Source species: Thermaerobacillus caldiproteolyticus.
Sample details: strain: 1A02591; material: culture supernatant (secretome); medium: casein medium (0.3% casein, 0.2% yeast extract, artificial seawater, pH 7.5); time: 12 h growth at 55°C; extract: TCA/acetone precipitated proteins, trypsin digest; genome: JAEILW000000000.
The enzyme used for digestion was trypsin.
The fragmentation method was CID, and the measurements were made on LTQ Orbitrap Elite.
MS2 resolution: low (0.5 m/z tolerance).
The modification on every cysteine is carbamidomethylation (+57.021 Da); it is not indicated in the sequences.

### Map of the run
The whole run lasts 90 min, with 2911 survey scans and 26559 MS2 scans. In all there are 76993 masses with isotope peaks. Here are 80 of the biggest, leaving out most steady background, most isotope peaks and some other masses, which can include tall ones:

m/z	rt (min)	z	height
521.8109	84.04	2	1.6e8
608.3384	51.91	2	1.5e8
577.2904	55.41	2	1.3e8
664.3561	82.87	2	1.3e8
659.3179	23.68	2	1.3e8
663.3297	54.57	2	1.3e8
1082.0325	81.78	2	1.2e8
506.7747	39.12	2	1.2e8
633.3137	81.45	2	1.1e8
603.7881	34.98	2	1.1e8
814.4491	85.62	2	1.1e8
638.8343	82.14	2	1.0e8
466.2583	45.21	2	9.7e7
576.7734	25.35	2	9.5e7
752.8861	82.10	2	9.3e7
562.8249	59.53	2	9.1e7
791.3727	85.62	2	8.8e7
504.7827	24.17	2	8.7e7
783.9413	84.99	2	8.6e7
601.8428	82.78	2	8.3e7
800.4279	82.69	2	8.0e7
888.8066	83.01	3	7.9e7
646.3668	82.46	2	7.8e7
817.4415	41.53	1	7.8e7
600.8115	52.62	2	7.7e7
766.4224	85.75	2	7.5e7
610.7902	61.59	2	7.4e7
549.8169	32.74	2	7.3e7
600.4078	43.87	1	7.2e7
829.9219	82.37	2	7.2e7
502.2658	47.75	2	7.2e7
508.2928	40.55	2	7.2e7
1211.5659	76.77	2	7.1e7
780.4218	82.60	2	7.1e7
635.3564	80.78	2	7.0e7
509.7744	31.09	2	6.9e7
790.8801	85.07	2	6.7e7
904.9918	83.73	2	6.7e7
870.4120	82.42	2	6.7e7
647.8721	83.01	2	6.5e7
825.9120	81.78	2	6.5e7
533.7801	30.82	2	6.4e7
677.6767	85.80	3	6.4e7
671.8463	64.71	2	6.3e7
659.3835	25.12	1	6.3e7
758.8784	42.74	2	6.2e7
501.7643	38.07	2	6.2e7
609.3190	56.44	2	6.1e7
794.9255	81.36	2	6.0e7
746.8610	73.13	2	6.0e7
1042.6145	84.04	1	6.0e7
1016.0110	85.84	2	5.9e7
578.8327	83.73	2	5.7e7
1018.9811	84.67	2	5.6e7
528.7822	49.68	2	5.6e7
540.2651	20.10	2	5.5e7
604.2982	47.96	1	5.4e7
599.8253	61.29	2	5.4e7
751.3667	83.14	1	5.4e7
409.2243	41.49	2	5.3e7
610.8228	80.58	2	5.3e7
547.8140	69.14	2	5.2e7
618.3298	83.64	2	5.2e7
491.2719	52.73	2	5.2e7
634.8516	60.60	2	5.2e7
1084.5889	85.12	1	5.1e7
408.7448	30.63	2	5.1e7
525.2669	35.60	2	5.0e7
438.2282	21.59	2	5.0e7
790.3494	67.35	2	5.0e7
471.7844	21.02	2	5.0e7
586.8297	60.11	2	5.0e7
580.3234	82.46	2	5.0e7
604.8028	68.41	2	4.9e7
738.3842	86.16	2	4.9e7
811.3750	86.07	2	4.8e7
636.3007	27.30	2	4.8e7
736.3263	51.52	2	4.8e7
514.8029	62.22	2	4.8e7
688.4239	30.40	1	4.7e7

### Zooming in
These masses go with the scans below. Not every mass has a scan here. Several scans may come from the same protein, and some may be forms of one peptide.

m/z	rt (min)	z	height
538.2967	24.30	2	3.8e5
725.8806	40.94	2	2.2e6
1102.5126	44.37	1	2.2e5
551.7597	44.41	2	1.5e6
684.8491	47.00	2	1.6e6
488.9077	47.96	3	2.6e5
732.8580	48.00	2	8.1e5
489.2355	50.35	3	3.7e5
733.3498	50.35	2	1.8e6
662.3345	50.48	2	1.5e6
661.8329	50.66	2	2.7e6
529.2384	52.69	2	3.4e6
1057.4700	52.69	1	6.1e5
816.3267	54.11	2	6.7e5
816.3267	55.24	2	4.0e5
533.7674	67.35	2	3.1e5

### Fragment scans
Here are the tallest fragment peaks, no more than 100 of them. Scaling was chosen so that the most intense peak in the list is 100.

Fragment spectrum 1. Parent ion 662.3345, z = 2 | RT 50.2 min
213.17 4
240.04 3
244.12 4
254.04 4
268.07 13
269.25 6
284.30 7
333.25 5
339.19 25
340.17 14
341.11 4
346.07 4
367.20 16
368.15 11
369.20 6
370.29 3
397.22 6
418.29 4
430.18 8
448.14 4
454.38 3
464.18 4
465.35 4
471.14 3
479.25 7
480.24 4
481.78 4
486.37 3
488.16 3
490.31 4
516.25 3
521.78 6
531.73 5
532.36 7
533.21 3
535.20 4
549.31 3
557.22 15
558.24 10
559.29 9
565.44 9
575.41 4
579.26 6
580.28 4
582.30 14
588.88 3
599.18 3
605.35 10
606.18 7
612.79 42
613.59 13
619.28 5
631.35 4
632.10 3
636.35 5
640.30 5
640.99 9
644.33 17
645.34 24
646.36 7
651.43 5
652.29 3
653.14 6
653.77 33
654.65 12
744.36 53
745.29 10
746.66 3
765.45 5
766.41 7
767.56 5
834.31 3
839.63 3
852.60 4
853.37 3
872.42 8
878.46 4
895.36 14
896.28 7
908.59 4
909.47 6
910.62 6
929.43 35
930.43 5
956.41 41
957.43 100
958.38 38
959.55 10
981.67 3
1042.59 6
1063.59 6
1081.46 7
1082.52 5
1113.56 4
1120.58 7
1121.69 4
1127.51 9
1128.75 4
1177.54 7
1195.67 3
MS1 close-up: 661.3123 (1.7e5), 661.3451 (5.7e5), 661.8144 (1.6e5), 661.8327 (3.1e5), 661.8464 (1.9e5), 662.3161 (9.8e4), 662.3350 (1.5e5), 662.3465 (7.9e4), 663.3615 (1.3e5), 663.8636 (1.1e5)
Sequences that fit:
#1 VPGLPDGEPQEGK selected as M+1 0.98
Peak annotations:
ion	m/z
b3	254.04
y3	333.25
a4	339.19
b4	367.20
b5	464.18
b6	579.26
y12++	612.79
b7	636.35
p-NH3++	653.77
y7	744.36
y7 iso1	745.29
b8	765.45
y9	956.41

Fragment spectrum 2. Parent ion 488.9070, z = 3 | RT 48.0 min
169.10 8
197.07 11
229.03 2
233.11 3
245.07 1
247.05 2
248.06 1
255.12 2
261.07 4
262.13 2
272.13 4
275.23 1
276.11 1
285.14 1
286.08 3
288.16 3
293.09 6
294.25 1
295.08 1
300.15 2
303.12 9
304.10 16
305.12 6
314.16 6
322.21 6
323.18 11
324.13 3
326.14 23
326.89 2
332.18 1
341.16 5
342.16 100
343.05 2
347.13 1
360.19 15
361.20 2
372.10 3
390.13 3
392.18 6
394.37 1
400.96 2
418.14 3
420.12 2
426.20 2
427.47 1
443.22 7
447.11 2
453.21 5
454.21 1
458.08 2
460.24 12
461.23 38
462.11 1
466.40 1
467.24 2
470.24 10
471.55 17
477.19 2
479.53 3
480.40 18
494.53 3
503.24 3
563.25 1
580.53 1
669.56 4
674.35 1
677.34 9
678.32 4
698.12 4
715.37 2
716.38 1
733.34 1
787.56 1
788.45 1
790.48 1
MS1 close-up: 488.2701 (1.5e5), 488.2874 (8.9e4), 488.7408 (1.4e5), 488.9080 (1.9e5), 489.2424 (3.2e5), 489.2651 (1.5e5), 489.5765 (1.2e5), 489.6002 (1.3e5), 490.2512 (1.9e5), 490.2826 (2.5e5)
Sequences that fit:
#1 SFKDANGDGIGDIR 0.90
Peak annotations:
ion	m/z
y2	288.16
b8++	418.14
y4-NH3	443.22
b4-NH3	461.23
b4-NH3 iso1	462.11
b10++	503.24

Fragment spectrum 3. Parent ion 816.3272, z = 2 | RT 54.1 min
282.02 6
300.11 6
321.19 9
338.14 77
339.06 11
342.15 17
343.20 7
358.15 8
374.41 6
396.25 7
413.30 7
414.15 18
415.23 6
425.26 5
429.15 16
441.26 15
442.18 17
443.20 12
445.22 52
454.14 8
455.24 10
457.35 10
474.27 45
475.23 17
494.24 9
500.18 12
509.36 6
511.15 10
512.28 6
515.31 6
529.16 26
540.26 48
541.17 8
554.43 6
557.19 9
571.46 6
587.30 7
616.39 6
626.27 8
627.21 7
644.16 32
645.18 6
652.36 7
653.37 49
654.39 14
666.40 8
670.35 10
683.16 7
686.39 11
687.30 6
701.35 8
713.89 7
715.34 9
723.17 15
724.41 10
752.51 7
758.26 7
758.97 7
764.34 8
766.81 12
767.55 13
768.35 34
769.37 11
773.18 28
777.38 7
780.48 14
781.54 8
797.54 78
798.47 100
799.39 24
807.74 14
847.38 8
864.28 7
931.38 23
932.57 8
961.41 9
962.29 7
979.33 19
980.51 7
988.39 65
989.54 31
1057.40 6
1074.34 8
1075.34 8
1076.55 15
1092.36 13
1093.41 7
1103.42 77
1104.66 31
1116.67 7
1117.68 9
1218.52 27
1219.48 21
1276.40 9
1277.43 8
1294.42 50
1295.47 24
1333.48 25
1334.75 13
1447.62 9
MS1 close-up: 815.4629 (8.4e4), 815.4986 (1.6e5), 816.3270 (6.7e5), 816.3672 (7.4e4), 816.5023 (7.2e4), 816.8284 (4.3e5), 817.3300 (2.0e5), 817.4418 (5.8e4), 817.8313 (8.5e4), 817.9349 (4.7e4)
Sequences that fit:
#1 SPNDDN[Deamidated]GYDISDYR 0.99
Peak annotations:
ion	m/z
b3-NH3	282.02
y2-NH3	321.19
y2	338.14
b4-H2O	396.25
b4	414.15
b4 iso1	415.23
b5-H2O	511.15
b5	529.16
y4	540.26
y4 iso1	541.17
b6-H2O	626.27
b6	644.16
b6 iso1	645.18
y5	653.37
y5 iso1	654.39
b7-H2O	683.16
b7	701.35
y6	768.35
y6 iso1	769.37
b8	864.28
y7	931.38
y7 iso1	932.57
b9	979.33
b9 iso1	980.51
y8	988.39
y8 iso1	989.54
b10-H2O	1074.34
b10	1092.36
b10 iso1	1093.41
y9	1103.42
y10	1218.52
y10 iso1	1219.48
b12-H2O	1276.40
b12	1294.42
b12 iso1	1295.47
y11	1333.48
y12	1447.62

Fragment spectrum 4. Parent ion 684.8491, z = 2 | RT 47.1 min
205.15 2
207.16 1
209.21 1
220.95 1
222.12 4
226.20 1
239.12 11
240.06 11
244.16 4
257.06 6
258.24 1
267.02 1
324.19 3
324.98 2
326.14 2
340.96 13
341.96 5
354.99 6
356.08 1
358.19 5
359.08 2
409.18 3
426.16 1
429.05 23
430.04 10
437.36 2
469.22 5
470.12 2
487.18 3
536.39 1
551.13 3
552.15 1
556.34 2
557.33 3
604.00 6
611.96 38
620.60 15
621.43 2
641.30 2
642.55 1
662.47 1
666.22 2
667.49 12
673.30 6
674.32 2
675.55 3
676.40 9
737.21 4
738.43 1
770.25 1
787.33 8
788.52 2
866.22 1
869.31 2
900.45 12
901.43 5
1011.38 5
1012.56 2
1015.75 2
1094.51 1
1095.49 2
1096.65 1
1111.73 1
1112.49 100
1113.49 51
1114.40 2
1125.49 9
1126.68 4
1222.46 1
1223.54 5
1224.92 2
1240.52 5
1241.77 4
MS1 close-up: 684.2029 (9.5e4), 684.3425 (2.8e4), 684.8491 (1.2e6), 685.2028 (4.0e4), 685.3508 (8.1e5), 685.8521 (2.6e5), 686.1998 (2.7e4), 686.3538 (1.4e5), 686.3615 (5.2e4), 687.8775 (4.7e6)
Sequences that fit:
#1 KQPDLNWENPK 0.99
Peak annotations:
ion	m/z
b2-H2O	239.12
y2	244.16
b2	257.06
y3	358.19
y4	487.18
b10++ or y10-H2O++	611.96
y10++	620.60
y5	673.30
y5 iso1	674.32
y6	787.33
y6 iso1	788.52
y7	900.45
y7 iso1	901.43
b8	1011.38
b8 iso1	1012.56
y9	1112.49
y9 iso1	1113.49
b9	1125.49
b9 iso1	1126.68
y10-NH3	1223.54
y10	1240.52

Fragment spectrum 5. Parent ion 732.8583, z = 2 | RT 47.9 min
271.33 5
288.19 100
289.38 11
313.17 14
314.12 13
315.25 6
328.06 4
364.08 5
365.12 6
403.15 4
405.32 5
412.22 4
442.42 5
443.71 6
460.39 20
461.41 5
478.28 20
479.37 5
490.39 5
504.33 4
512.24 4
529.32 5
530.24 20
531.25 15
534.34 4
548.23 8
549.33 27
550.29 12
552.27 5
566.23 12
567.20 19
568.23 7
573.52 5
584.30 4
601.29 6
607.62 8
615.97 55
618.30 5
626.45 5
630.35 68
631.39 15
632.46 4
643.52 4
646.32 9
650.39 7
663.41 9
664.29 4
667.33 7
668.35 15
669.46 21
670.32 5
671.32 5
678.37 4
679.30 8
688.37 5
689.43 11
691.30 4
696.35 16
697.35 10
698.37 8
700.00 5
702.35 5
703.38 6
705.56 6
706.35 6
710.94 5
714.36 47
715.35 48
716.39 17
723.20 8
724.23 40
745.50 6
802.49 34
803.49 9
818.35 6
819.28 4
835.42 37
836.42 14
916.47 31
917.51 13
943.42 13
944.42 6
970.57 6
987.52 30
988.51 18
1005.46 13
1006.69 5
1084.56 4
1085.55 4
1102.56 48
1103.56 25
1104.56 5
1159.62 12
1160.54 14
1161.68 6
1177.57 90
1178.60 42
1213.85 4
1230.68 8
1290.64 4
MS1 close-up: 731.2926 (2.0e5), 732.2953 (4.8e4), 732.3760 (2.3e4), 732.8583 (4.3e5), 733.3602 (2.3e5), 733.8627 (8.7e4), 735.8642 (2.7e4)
Sequences that fit:
#1 SFKDANGDGIGDIR 0.99
Peak annotations:
ion	m/z
y2	288.19
y4	460.39
y4 iso1	461.41
b4	478.28
b4 iso1	479.37
b5	549.33
b5 iso1	550.29
y5	573.52
y12++	615.97
y6	630.35
y6 iso1	631.39
b6-NH3	646.32
b6	663.41
b6 iso1	664.29
y13++	689.43
b7-H2O	702.35
b7-NH3	703.38
p-H2O++	724.23
y7	745.50
y8	802.49
y8 iso1	803.49
b8-NH3	818.35
b8	835.42
b8 iso1	836.42
y9	916.47
y9 iso1	917.51
y10-NH3	970.57
y10	987.52
b10	1005.46
y11-H2O	1084.56
y11	1102.56
y11 iso1	1103.56
b12-H2O	1159.62
b12-NH3	1160.54
b12-NH3 iso1	1161.68
b12	1177.57
b12 iso1	1178.60
y12	1230.68
b13	1290.64

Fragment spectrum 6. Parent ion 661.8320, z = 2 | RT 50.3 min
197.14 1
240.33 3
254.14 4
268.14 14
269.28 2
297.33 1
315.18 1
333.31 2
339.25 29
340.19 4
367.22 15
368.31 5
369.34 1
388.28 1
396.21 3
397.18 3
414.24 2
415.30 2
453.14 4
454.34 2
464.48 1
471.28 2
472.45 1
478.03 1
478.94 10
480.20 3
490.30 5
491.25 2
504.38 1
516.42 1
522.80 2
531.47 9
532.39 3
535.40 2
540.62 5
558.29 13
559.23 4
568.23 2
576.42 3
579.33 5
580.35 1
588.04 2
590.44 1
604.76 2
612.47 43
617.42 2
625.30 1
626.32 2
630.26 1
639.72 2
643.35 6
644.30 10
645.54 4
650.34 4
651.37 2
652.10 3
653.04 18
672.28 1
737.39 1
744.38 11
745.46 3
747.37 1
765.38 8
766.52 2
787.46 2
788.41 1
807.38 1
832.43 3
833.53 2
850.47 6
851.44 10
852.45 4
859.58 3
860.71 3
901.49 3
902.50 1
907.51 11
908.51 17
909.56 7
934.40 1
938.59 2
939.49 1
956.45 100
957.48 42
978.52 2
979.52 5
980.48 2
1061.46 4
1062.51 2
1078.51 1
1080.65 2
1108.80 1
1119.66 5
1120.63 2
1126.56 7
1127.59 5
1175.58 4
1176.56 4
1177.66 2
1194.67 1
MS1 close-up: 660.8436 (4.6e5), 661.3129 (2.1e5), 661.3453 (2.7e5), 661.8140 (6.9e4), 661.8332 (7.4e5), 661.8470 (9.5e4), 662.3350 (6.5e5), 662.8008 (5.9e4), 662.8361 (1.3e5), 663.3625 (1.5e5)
Sequences that fit:
#1 VPGLPDGEPQEGK 0.99
Peak annotations:
ion	m/z
b3	254.14
y3	333.31
a4	339.25
b4	367.22
b4 iso1	368.31
y9++	478.94
y5	558.29
y5 iso1	559.23
b6	579.33
b6 iso1	580.35
y12++	612.47
p-H2O++	653.04
y7	744.38
y7 iso1	745.46
b8	765.38
b8 iso1	766.52
y9	956.45
y9 iso1	957.48
b11	1119.66
b11 iso1	1120.63
y11	1126.56
y11 iso1	1127.59
b12	1176.56
b12 iso1	1177.66

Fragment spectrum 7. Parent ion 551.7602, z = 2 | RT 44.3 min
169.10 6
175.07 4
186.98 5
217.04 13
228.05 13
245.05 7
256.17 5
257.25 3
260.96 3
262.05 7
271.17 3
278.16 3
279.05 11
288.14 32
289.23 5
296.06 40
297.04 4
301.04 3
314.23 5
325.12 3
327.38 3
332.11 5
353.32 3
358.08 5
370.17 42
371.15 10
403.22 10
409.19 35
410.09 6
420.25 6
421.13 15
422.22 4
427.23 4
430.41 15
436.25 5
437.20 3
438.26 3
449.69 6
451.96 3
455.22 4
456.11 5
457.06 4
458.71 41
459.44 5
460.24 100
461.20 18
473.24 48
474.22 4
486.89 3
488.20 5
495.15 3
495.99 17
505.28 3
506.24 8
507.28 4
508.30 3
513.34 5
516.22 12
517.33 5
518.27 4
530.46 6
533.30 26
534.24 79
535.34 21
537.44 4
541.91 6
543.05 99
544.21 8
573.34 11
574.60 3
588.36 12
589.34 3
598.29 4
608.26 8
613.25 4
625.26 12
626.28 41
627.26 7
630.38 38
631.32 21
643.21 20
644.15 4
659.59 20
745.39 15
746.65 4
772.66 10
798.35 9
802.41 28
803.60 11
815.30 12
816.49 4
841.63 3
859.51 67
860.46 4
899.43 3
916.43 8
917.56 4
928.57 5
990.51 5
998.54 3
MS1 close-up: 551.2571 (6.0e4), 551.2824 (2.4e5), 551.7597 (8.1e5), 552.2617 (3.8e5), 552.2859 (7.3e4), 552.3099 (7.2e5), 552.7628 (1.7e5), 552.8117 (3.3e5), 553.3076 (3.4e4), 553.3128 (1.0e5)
Compared with scan 5, the neutral mass is about 362.20 Da lighter. Shared peaks include scan 5's y2, y4, y5, y6, y7, y8 and y9. Moved by the same mass: that scan's b5 to 186.98 (b2 here), b6 to 301.04 (b3 here), b8 to 473.24 (b5 here), b10 to 643.21 (b7 here), b12 to 815.30 (b9 here).
Sequences that fit:
#1 DANGDGIGDIR 0.99
Peak annotations:
ion	m/z
b2-H2O	169.10
y1	175.07
b2	186.98
y2-NH3	271.17
y2	288.14
b3	301.04
b4	358.08
y3	403.22
b5-H2O	455.22
b5-NH3	456.11
y9++	458.71
y4	460.24
y4 iso1	461.20
b5	473.24
b5 iso1	474.22
p-H2O++	543.05
y5	573.34
b7-H2O	625.26
b7-NH3	626.28
b7-NH3 iso1	627.26
y6	630.38
b7	643.21
b7 iso1	644.15
y7	745.39
b9-NH3	798.35
y8	802.41
y8 iso1	803.60
b9	815.30
b9 iso1	816.49
y9-NH3	899.43
y9	916.43
y9 iso1	917.56

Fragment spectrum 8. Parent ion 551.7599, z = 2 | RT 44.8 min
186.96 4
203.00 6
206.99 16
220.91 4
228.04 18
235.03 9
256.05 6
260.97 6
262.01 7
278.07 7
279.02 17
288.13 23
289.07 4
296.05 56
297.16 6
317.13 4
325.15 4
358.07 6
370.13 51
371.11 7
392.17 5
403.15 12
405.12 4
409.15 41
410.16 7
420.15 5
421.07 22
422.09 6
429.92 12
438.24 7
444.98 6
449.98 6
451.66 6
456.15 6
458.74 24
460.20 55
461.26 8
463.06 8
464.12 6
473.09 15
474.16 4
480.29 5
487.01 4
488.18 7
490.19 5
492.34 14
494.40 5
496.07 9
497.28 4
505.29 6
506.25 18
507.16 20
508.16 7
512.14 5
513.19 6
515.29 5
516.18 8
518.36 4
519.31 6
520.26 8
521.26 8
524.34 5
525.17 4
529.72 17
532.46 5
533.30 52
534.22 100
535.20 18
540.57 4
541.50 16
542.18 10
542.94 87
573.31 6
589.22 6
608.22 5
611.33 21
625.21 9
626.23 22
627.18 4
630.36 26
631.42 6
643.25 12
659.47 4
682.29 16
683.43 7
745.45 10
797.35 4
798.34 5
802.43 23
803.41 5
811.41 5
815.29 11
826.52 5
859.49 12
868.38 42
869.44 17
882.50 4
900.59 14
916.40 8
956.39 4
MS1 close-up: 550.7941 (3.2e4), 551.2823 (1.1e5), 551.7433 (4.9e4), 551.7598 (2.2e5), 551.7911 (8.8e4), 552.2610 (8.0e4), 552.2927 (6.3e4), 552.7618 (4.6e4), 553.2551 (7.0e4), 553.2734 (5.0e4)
Same precursor as scan 7. Shared peaks include that scan's y3, y4, y5, y6, y7, y8, y9 and y9++.
Sequences that fit:
#1 DANGDGIGDIR 0.99
Peak annotations:
ion	m/z
b2	186.96
y2	288.13
b4	358.07
y3	403.15
b5-NH3	456.15
y9++	458.74
y4	460.20
y4 iso1	461.26
b5	473.09
b5 iso1	474.16
b6-H2O	512.14
b6-NH3	513.19
p-H2O++	542.94
y5	573.31
b7-H2O	625.21
b7-NH3	626.23
b7-NH3 iso1	627.18
y6	630.36
y6 iso1	631.42
b7	643.25
b8-H2O	682.29
b8-H2O iso1	683.43
y7	745.45
b9-H2O	797.35
b9-NH3	798.34
y8	802.43
y8 iso1	803.41
b9	815.29
y9	916.40

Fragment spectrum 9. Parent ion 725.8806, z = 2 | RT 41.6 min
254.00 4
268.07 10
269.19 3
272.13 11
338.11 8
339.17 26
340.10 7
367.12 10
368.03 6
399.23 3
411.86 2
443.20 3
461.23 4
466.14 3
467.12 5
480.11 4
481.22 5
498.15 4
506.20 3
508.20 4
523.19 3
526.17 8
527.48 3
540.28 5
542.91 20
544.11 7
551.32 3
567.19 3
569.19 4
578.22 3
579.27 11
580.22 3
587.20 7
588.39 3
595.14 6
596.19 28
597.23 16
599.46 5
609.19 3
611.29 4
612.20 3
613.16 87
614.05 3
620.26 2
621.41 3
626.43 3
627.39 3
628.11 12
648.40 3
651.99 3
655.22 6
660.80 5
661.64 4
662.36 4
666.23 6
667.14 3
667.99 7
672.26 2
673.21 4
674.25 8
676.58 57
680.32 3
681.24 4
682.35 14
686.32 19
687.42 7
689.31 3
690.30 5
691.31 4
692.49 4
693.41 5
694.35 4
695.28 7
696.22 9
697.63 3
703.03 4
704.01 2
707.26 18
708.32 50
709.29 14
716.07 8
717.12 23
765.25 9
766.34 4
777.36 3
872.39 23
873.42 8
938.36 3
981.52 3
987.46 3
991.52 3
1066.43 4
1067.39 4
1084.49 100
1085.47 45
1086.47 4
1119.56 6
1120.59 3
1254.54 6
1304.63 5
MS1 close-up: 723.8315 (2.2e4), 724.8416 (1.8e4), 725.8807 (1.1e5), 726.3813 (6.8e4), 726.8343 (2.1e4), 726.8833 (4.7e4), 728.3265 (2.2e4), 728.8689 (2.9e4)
Relative to scan 6, this peptide measures about 128.10 Da heavier. The peaks in common include that scan's b3, b4, b6, b8 and b11. Shifted by that mass: that scan's b12 to 1304.63 (b13 here), y3 to 461.23 (y4 here), y5 to 686.32 (y6 here), y7 to 872.39 (y8 here), y9 to 1084.49 (y10 here).
Sequences that fit:
#1 VPGLPDGEPQEGKK 0.98
Peak annotations:
ion	m/z
b3	254.00
a4	339.17
b4	367.12
y4-H2O	443.20
y4	461.23
y10++	542.91
a6	551.32
b6	579.27
b6 iso1	580.22
y12++	628.11
y13++	676.58
y6	686.32
y6 iso1	687.42
p-H2O++	717.12
b8	765.25
b8 iso1	766.34
y8	872.39
y8 iso1	873.42
y9	987.46
y10-H2O	1066.43
y10	1084.49
y10 iso1	1085.47
b11	1119.56
b11 iso1	1120.59
y12	1254.54
b13	1304.63

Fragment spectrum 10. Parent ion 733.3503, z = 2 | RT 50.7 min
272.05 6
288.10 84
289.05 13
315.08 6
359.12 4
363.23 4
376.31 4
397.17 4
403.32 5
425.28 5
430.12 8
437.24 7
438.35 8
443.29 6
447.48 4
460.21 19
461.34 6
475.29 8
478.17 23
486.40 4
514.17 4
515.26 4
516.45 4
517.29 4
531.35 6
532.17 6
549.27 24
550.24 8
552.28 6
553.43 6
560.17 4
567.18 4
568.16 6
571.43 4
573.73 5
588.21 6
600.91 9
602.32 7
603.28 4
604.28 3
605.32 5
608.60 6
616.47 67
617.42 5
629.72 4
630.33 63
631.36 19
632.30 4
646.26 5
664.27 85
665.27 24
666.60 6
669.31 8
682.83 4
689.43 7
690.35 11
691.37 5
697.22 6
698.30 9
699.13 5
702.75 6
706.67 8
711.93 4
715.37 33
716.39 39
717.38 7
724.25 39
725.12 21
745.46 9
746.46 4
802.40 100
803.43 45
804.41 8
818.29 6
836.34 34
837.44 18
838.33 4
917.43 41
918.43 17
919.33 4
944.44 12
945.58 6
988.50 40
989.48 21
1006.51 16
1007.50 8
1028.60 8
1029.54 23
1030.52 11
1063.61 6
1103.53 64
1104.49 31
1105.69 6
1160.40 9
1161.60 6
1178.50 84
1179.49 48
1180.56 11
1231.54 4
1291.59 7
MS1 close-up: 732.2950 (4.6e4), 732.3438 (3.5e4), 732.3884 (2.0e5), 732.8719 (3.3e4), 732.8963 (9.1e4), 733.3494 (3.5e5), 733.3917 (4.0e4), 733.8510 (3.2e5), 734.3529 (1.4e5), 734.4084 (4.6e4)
Compared with scan 5, the neutral mass is about 0.98 Da heavier. Shared peaks include scan 5's b4, b5, y2, y6, y7 and y8.
Sequences that fit:
#1 SFKDAN[Deamidated]GDGIGDIR 0.99
Peak annotations:
ion	m/z
y2	288.10
b3	363.23
y3	403.32
y4-NH3	443.29
y4 or b4-H2O	460.21
b4	478.17
b5	549.27
b5 iso1	550.24
y11++	552.28
y12++	616.47
y6	630.33
y6 iso1	631.36
b6-H2O	646.26
b6	664.27
b6 iso1	665.27
p-H2O++	724.25
y7	745.46
y7 iso1	746.46
y8	802.40
y8 iso1	803.43
b8-H2O	818.29
b8	836.34
b8 iso1	837.44
y9	917.43
y9 iso1	918.43
y10	988.50
y10 iso1	989.48
b10	1006.51
b10 iso1	1007.50
y11	1103.53
y11 iso1	1104.49
b12-H2O	1160.40
b12	1178.50
b12 iso1	1179.49
y12	1231.54
b13	1291.59

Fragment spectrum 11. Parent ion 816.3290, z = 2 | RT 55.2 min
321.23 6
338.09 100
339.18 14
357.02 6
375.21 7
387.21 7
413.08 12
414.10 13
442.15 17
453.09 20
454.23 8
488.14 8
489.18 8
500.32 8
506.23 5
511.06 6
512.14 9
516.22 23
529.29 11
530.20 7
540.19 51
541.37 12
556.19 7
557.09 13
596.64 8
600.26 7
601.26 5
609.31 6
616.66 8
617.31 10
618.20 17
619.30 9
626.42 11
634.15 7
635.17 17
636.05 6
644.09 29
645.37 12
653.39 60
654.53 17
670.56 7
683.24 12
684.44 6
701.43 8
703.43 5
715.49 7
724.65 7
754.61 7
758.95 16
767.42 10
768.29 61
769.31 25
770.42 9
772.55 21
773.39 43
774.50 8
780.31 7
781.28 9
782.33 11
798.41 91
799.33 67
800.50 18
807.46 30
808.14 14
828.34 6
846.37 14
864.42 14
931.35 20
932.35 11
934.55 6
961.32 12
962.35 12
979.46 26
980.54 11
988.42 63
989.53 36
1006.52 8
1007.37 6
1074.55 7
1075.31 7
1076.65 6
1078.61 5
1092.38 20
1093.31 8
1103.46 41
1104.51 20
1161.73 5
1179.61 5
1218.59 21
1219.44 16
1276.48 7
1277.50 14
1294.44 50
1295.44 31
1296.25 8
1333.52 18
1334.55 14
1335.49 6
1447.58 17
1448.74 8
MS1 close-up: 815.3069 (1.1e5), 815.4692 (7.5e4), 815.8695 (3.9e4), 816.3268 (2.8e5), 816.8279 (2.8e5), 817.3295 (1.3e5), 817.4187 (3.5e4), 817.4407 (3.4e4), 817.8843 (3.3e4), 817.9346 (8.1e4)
The same precursor as scan 3. The peaks in common include scan 3's y5, y6, y7, y8, y9, y10, y11 and y12.
Sequences that fit:
#1 SPNDDN[Deamidated]GYDISDYR 0.99
Peak annotations:
ion	m/z
y2	338.09
b4	414.10
y3	453.09
b5-H2O	511.06
b5-NH3	512.14
b5	529.29
y4	540.19
y4 iso1	541.37
b6	644.09
y5	653.39
y5 iso1	654.53
b7-H2O	683.24
y6	768.29
y6 iso1	769.31
p-H2O++	807.46
y7	931.35
y7 iso1	932.35
b9-H2O	961.32
b9-NH3	962.35
y8	988.42
y8 iso1	989.53
b10-NH3	1075.31
b10	1092.38
b10 iso1	1093.31
y9	1103.46
y9 iso1	1104.51
y10	1218.59
y10 iso1	1219.44
b12-H2O	1276.48
b12-NH3	1277.50
b12	1294.44
b12 iso1	1295.44
y11	1333.52
y11 iso1	1334.55
y12	1447.58
y12 iso1	1448.74

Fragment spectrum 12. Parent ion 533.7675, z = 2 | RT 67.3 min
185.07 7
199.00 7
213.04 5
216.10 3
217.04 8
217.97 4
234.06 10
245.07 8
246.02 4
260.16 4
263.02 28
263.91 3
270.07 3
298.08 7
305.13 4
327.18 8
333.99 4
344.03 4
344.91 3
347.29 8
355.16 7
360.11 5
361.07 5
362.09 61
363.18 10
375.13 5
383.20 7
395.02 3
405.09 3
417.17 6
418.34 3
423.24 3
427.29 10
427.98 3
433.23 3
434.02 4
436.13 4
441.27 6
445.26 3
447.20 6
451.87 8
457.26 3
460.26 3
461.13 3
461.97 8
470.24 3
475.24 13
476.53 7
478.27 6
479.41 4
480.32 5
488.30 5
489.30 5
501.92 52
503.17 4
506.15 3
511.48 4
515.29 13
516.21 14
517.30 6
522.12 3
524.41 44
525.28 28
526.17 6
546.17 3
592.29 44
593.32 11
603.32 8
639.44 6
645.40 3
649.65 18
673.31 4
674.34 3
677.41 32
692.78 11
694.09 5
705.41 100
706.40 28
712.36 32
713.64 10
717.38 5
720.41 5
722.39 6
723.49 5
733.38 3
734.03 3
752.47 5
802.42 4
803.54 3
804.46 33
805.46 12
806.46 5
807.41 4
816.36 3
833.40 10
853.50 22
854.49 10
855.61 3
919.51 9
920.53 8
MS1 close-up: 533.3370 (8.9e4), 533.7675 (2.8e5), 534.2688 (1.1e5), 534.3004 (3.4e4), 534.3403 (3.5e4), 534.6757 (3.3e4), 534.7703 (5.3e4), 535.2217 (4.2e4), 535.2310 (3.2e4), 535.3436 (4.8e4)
Sequences that fit:
#1 M[Oxidation]DVINMISK 0.99
Peak annotations:
ion	m/z
y2-H2O	216.10
y2-NH3	217.04
y2	234.06
b2-H2O	245.07
b2	263.02
y3	347.29
b3	362.09
b3 iso1	363.18
b4-H2O	457.26
b4	475.24
y4	478.27
p-H2O++	524.41
y5	592.29
y5 iso1	593.32
y6	705.41
y6 iso1	706.40
y7	804.46
y7 iso1	805.46
b7-NH3	816.36
b7	833.40
y8	919.51

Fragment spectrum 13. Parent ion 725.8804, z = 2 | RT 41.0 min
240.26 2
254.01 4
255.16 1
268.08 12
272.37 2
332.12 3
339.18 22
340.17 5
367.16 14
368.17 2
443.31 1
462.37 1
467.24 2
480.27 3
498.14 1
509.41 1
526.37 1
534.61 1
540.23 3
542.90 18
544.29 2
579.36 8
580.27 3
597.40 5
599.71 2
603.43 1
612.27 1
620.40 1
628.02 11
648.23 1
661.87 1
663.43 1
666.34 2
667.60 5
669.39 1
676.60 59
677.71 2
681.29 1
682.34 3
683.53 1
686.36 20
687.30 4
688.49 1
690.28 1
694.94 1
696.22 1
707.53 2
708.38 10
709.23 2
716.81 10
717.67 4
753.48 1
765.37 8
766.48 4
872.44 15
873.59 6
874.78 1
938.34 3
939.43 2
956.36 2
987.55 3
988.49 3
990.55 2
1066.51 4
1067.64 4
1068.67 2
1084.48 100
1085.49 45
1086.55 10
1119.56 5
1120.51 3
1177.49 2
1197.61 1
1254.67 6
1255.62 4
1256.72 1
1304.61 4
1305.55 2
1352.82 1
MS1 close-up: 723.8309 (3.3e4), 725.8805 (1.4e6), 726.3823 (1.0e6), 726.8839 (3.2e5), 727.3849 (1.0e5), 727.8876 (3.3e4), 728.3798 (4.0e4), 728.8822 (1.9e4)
The same precursor as scan 9. The peaks in common include that scan's y6, y8, y9, y10, y10++, y12, y12++ and y13++.
Sequences that fit:
#1 VPGLPDGEPQEGKK 0.99
Peak annotations:
ion	m/z
b3	254.01
y3	332.12
a4	339.18
b4	367.16
b4 iso1	368.17
y10++	542.90
b6	579.36
b6 iso1	580.27
y12++	628.02
y13++	676.60
y6	686.36
y6 iso1	687.30
p-H2O++	716.81
b8	765.37
b8 iso1	766.48
y8	872.44
y8 iso1	873.59
y9	987.55
y10-H2O	1066.51
y10	1084.48
y10 iso1	1085.49
b11	1119.56
b11 iso1	1120.51
y12	1254.67
y12 iso1	1255.62
b13	1304.61
b13 iso1	1305.55

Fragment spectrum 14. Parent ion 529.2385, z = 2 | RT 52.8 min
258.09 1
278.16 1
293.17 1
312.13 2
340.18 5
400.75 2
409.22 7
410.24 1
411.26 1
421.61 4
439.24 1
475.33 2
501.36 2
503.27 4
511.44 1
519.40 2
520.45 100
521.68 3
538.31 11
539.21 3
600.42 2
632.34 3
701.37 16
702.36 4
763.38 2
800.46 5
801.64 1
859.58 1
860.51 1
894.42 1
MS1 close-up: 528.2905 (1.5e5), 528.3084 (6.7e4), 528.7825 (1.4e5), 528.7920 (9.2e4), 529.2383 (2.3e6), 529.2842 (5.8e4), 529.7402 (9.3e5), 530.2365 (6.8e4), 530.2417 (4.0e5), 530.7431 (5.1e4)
Sequences that fit:
#1 QEVYEMMK 0.99
Peak annotations:
ion	m/z
b3-NH3	340.18
y6++	400.75
y3	409.22
y3 iso1	410.24
b4-NH3	503.27
p-H2O++	520.45
y4	538.31
y4 iso1	539.21
b5-NH3	632.34
y5	701.37
y5 iso1	702.36
y6	800.46
y6 iso1	801.64

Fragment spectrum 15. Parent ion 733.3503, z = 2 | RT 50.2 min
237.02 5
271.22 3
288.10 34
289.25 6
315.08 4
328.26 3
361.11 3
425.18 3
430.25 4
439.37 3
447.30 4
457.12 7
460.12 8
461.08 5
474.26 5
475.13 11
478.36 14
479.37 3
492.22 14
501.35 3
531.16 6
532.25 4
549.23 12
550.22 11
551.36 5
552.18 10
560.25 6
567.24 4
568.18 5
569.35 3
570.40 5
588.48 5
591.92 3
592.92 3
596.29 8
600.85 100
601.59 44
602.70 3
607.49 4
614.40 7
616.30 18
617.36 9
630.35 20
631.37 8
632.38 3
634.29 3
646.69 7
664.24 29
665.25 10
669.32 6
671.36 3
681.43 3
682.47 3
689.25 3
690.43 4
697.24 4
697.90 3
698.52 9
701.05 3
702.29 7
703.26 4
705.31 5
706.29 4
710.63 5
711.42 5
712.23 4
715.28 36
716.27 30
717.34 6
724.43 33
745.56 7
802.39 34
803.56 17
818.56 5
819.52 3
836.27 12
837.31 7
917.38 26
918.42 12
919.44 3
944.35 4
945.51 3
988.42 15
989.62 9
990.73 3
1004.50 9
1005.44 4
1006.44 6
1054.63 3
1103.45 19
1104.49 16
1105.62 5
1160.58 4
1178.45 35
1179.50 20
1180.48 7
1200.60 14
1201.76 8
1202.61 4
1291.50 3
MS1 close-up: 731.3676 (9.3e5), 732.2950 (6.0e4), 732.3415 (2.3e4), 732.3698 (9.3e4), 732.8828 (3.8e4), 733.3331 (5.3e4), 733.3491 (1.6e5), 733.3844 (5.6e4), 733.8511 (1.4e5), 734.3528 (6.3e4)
Same precursor as scan 10. The peaks in common include scan 10's y2, y6, y8, y9, y10, y11, y11++ and y12++.
Sequences that fit:
#1 SFKDAN[Deamidated]GDGIGDIR 0.99
Peak annotations:
ion	m/z
y2-NH3	271.22
y2	288.10
b4	478.36
b4 iso1	479.37
b5-H2O	531.16
b5	549.23
y11++	552.18
y12++	616.30
y6	630.35
y6 iso1	631.37
b6	664.24
b6 iso1	665.25
p-H2O++	724.43
y8	802.39
y8 iso1	803.56
b8	836.27
b8 iso1	837.31
y9	917.38
y9 iso1	918.42
y10	988.42
b10	1006.44
y11	1103.45
y11 iso1	1104.49
b12	1178.45
b12 iso1	1179.50
b13	1291.50

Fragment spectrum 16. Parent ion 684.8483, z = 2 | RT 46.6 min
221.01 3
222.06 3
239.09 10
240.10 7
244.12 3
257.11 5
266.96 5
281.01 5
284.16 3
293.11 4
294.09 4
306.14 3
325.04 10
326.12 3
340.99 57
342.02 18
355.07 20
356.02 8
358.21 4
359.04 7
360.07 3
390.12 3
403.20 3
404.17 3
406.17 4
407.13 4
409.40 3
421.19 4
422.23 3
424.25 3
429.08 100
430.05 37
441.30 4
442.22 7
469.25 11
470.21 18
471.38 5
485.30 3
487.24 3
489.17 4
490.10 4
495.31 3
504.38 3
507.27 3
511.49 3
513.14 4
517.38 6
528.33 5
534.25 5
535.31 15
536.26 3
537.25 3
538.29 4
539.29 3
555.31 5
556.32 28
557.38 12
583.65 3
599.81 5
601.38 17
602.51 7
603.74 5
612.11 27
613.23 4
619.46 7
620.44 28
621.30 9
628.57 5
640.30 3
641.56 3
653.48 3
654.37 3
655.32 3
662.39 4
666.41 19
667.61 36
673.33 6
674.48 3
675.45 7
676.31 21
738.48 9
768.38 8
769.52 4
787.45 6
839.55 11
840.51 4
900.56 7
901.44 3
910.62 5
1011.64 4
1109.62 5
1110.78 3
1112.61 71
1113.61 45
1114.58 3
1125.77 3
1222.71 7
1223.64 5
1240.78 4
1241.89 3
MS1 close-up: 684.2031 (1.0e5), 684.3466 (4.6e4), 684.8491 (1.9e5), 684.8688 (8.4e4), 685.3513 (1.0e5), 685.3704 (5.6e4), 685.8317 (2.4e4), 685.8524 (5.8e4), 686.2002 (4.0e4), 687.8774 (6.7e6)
Same precursor as scan 4. The peaks in common include that scan's b8, y2, y3, y4, y5, y6, y7 and y9.
Sequences that fit:
#1 KQPDLNWENPK 0.99
Peak annotations:
ion	m/z
b2-H2O	239.09
y2	244.12
b2	257.11
y3	358.21
a4	441.30
b4	469.25
y4-NH3	470.21
y4-NH3 iso1	471.38
y4	487.24
b10++ or y10-H2O++	612.11
y5-H2O	655.32
y5	673.33
y5 iso1	674.48
y6	787.45
y7	900.56
y7 iso1	901.44
b8	1011.64
y9	1112.61
y9 iso1	1113.61

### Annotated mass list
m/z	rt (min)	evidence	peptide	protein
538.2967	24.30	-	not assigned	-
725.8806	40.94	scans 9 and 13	VPGLPDGEPQEGKK	oligo-1,6-glucosidase (A0A7W0C023)
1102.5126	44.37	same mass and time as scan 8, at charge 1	DANGDGIGDIR	oligo-1,6-glucosidase (A0A7W0C023)
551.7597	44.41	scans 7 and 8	DANGDGIGDIR	oligo-1,6-glucosidase (A0A7W0C023)
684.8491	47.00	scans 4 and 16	KQPDLNWENPK	oligo-1,6-glucosidase (A0A7W0C023)
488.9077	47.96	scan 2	SFKDANGDGIGDIR	oligo-1,6-glucosidase (A0A7W0C023)
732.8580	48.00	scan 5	SFKDANGDGIGDIR	oligo-1,6-glucosidase (A0A7W0C023)
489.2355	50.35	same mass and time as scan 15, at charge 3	SFKDAN[Deamidated]GDGIGDIR	oligo-1,6-glucosidase (A0A7W0C023)
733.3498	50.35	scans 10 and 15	SFKDAN[Deamidated]GDGIGDIR	oligo-1,6-glucosidase (A0A7W0C023)
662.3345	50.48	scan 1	VPGLPDGEPQEGK selected as M+1	oligo-1,6-glucosidase (A0A7W0C023)
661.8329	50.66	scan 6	VPGLPDGEPQEGK	oligo-1,6-glucosidase (A0A7W0C023)
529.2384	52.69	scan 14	QEVYEMMK	oligo-1,6-glucosidase (A0A7W0C023)
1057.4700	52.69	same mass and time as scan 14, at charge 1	QEVYEMMK	oligo-1,6-glucosidase (A0A7W0C023)
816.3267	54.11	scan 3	SPNDDN[Deamidated]GYDISDYR	oligo-1,6-glucosidase (A0A7W0C023)
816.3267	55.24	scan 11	SPNDDN[Deamidated]GYDISDYR	oligo-1,6-glucosidase (A0A7W0C023)
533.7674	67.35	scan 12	M[Oxidation]DVINMISK	oligo-1,6-glucosidase (A0A7W0C023)

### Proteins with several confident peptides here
- Scans 1, 2, 3, 4, 5, 6, 7, 8, 9, 10, 11, 12, 13, 14, 15 and 16: 8 peptides of oligo-1,6-glucosidase (HNR31_001490, A0A7W0C023, Thermaerobacillus caldiproteolyticus). These scans cover residues 18-31, 56-69, 166-176, 179-186 and 198-220 of its 560 residues.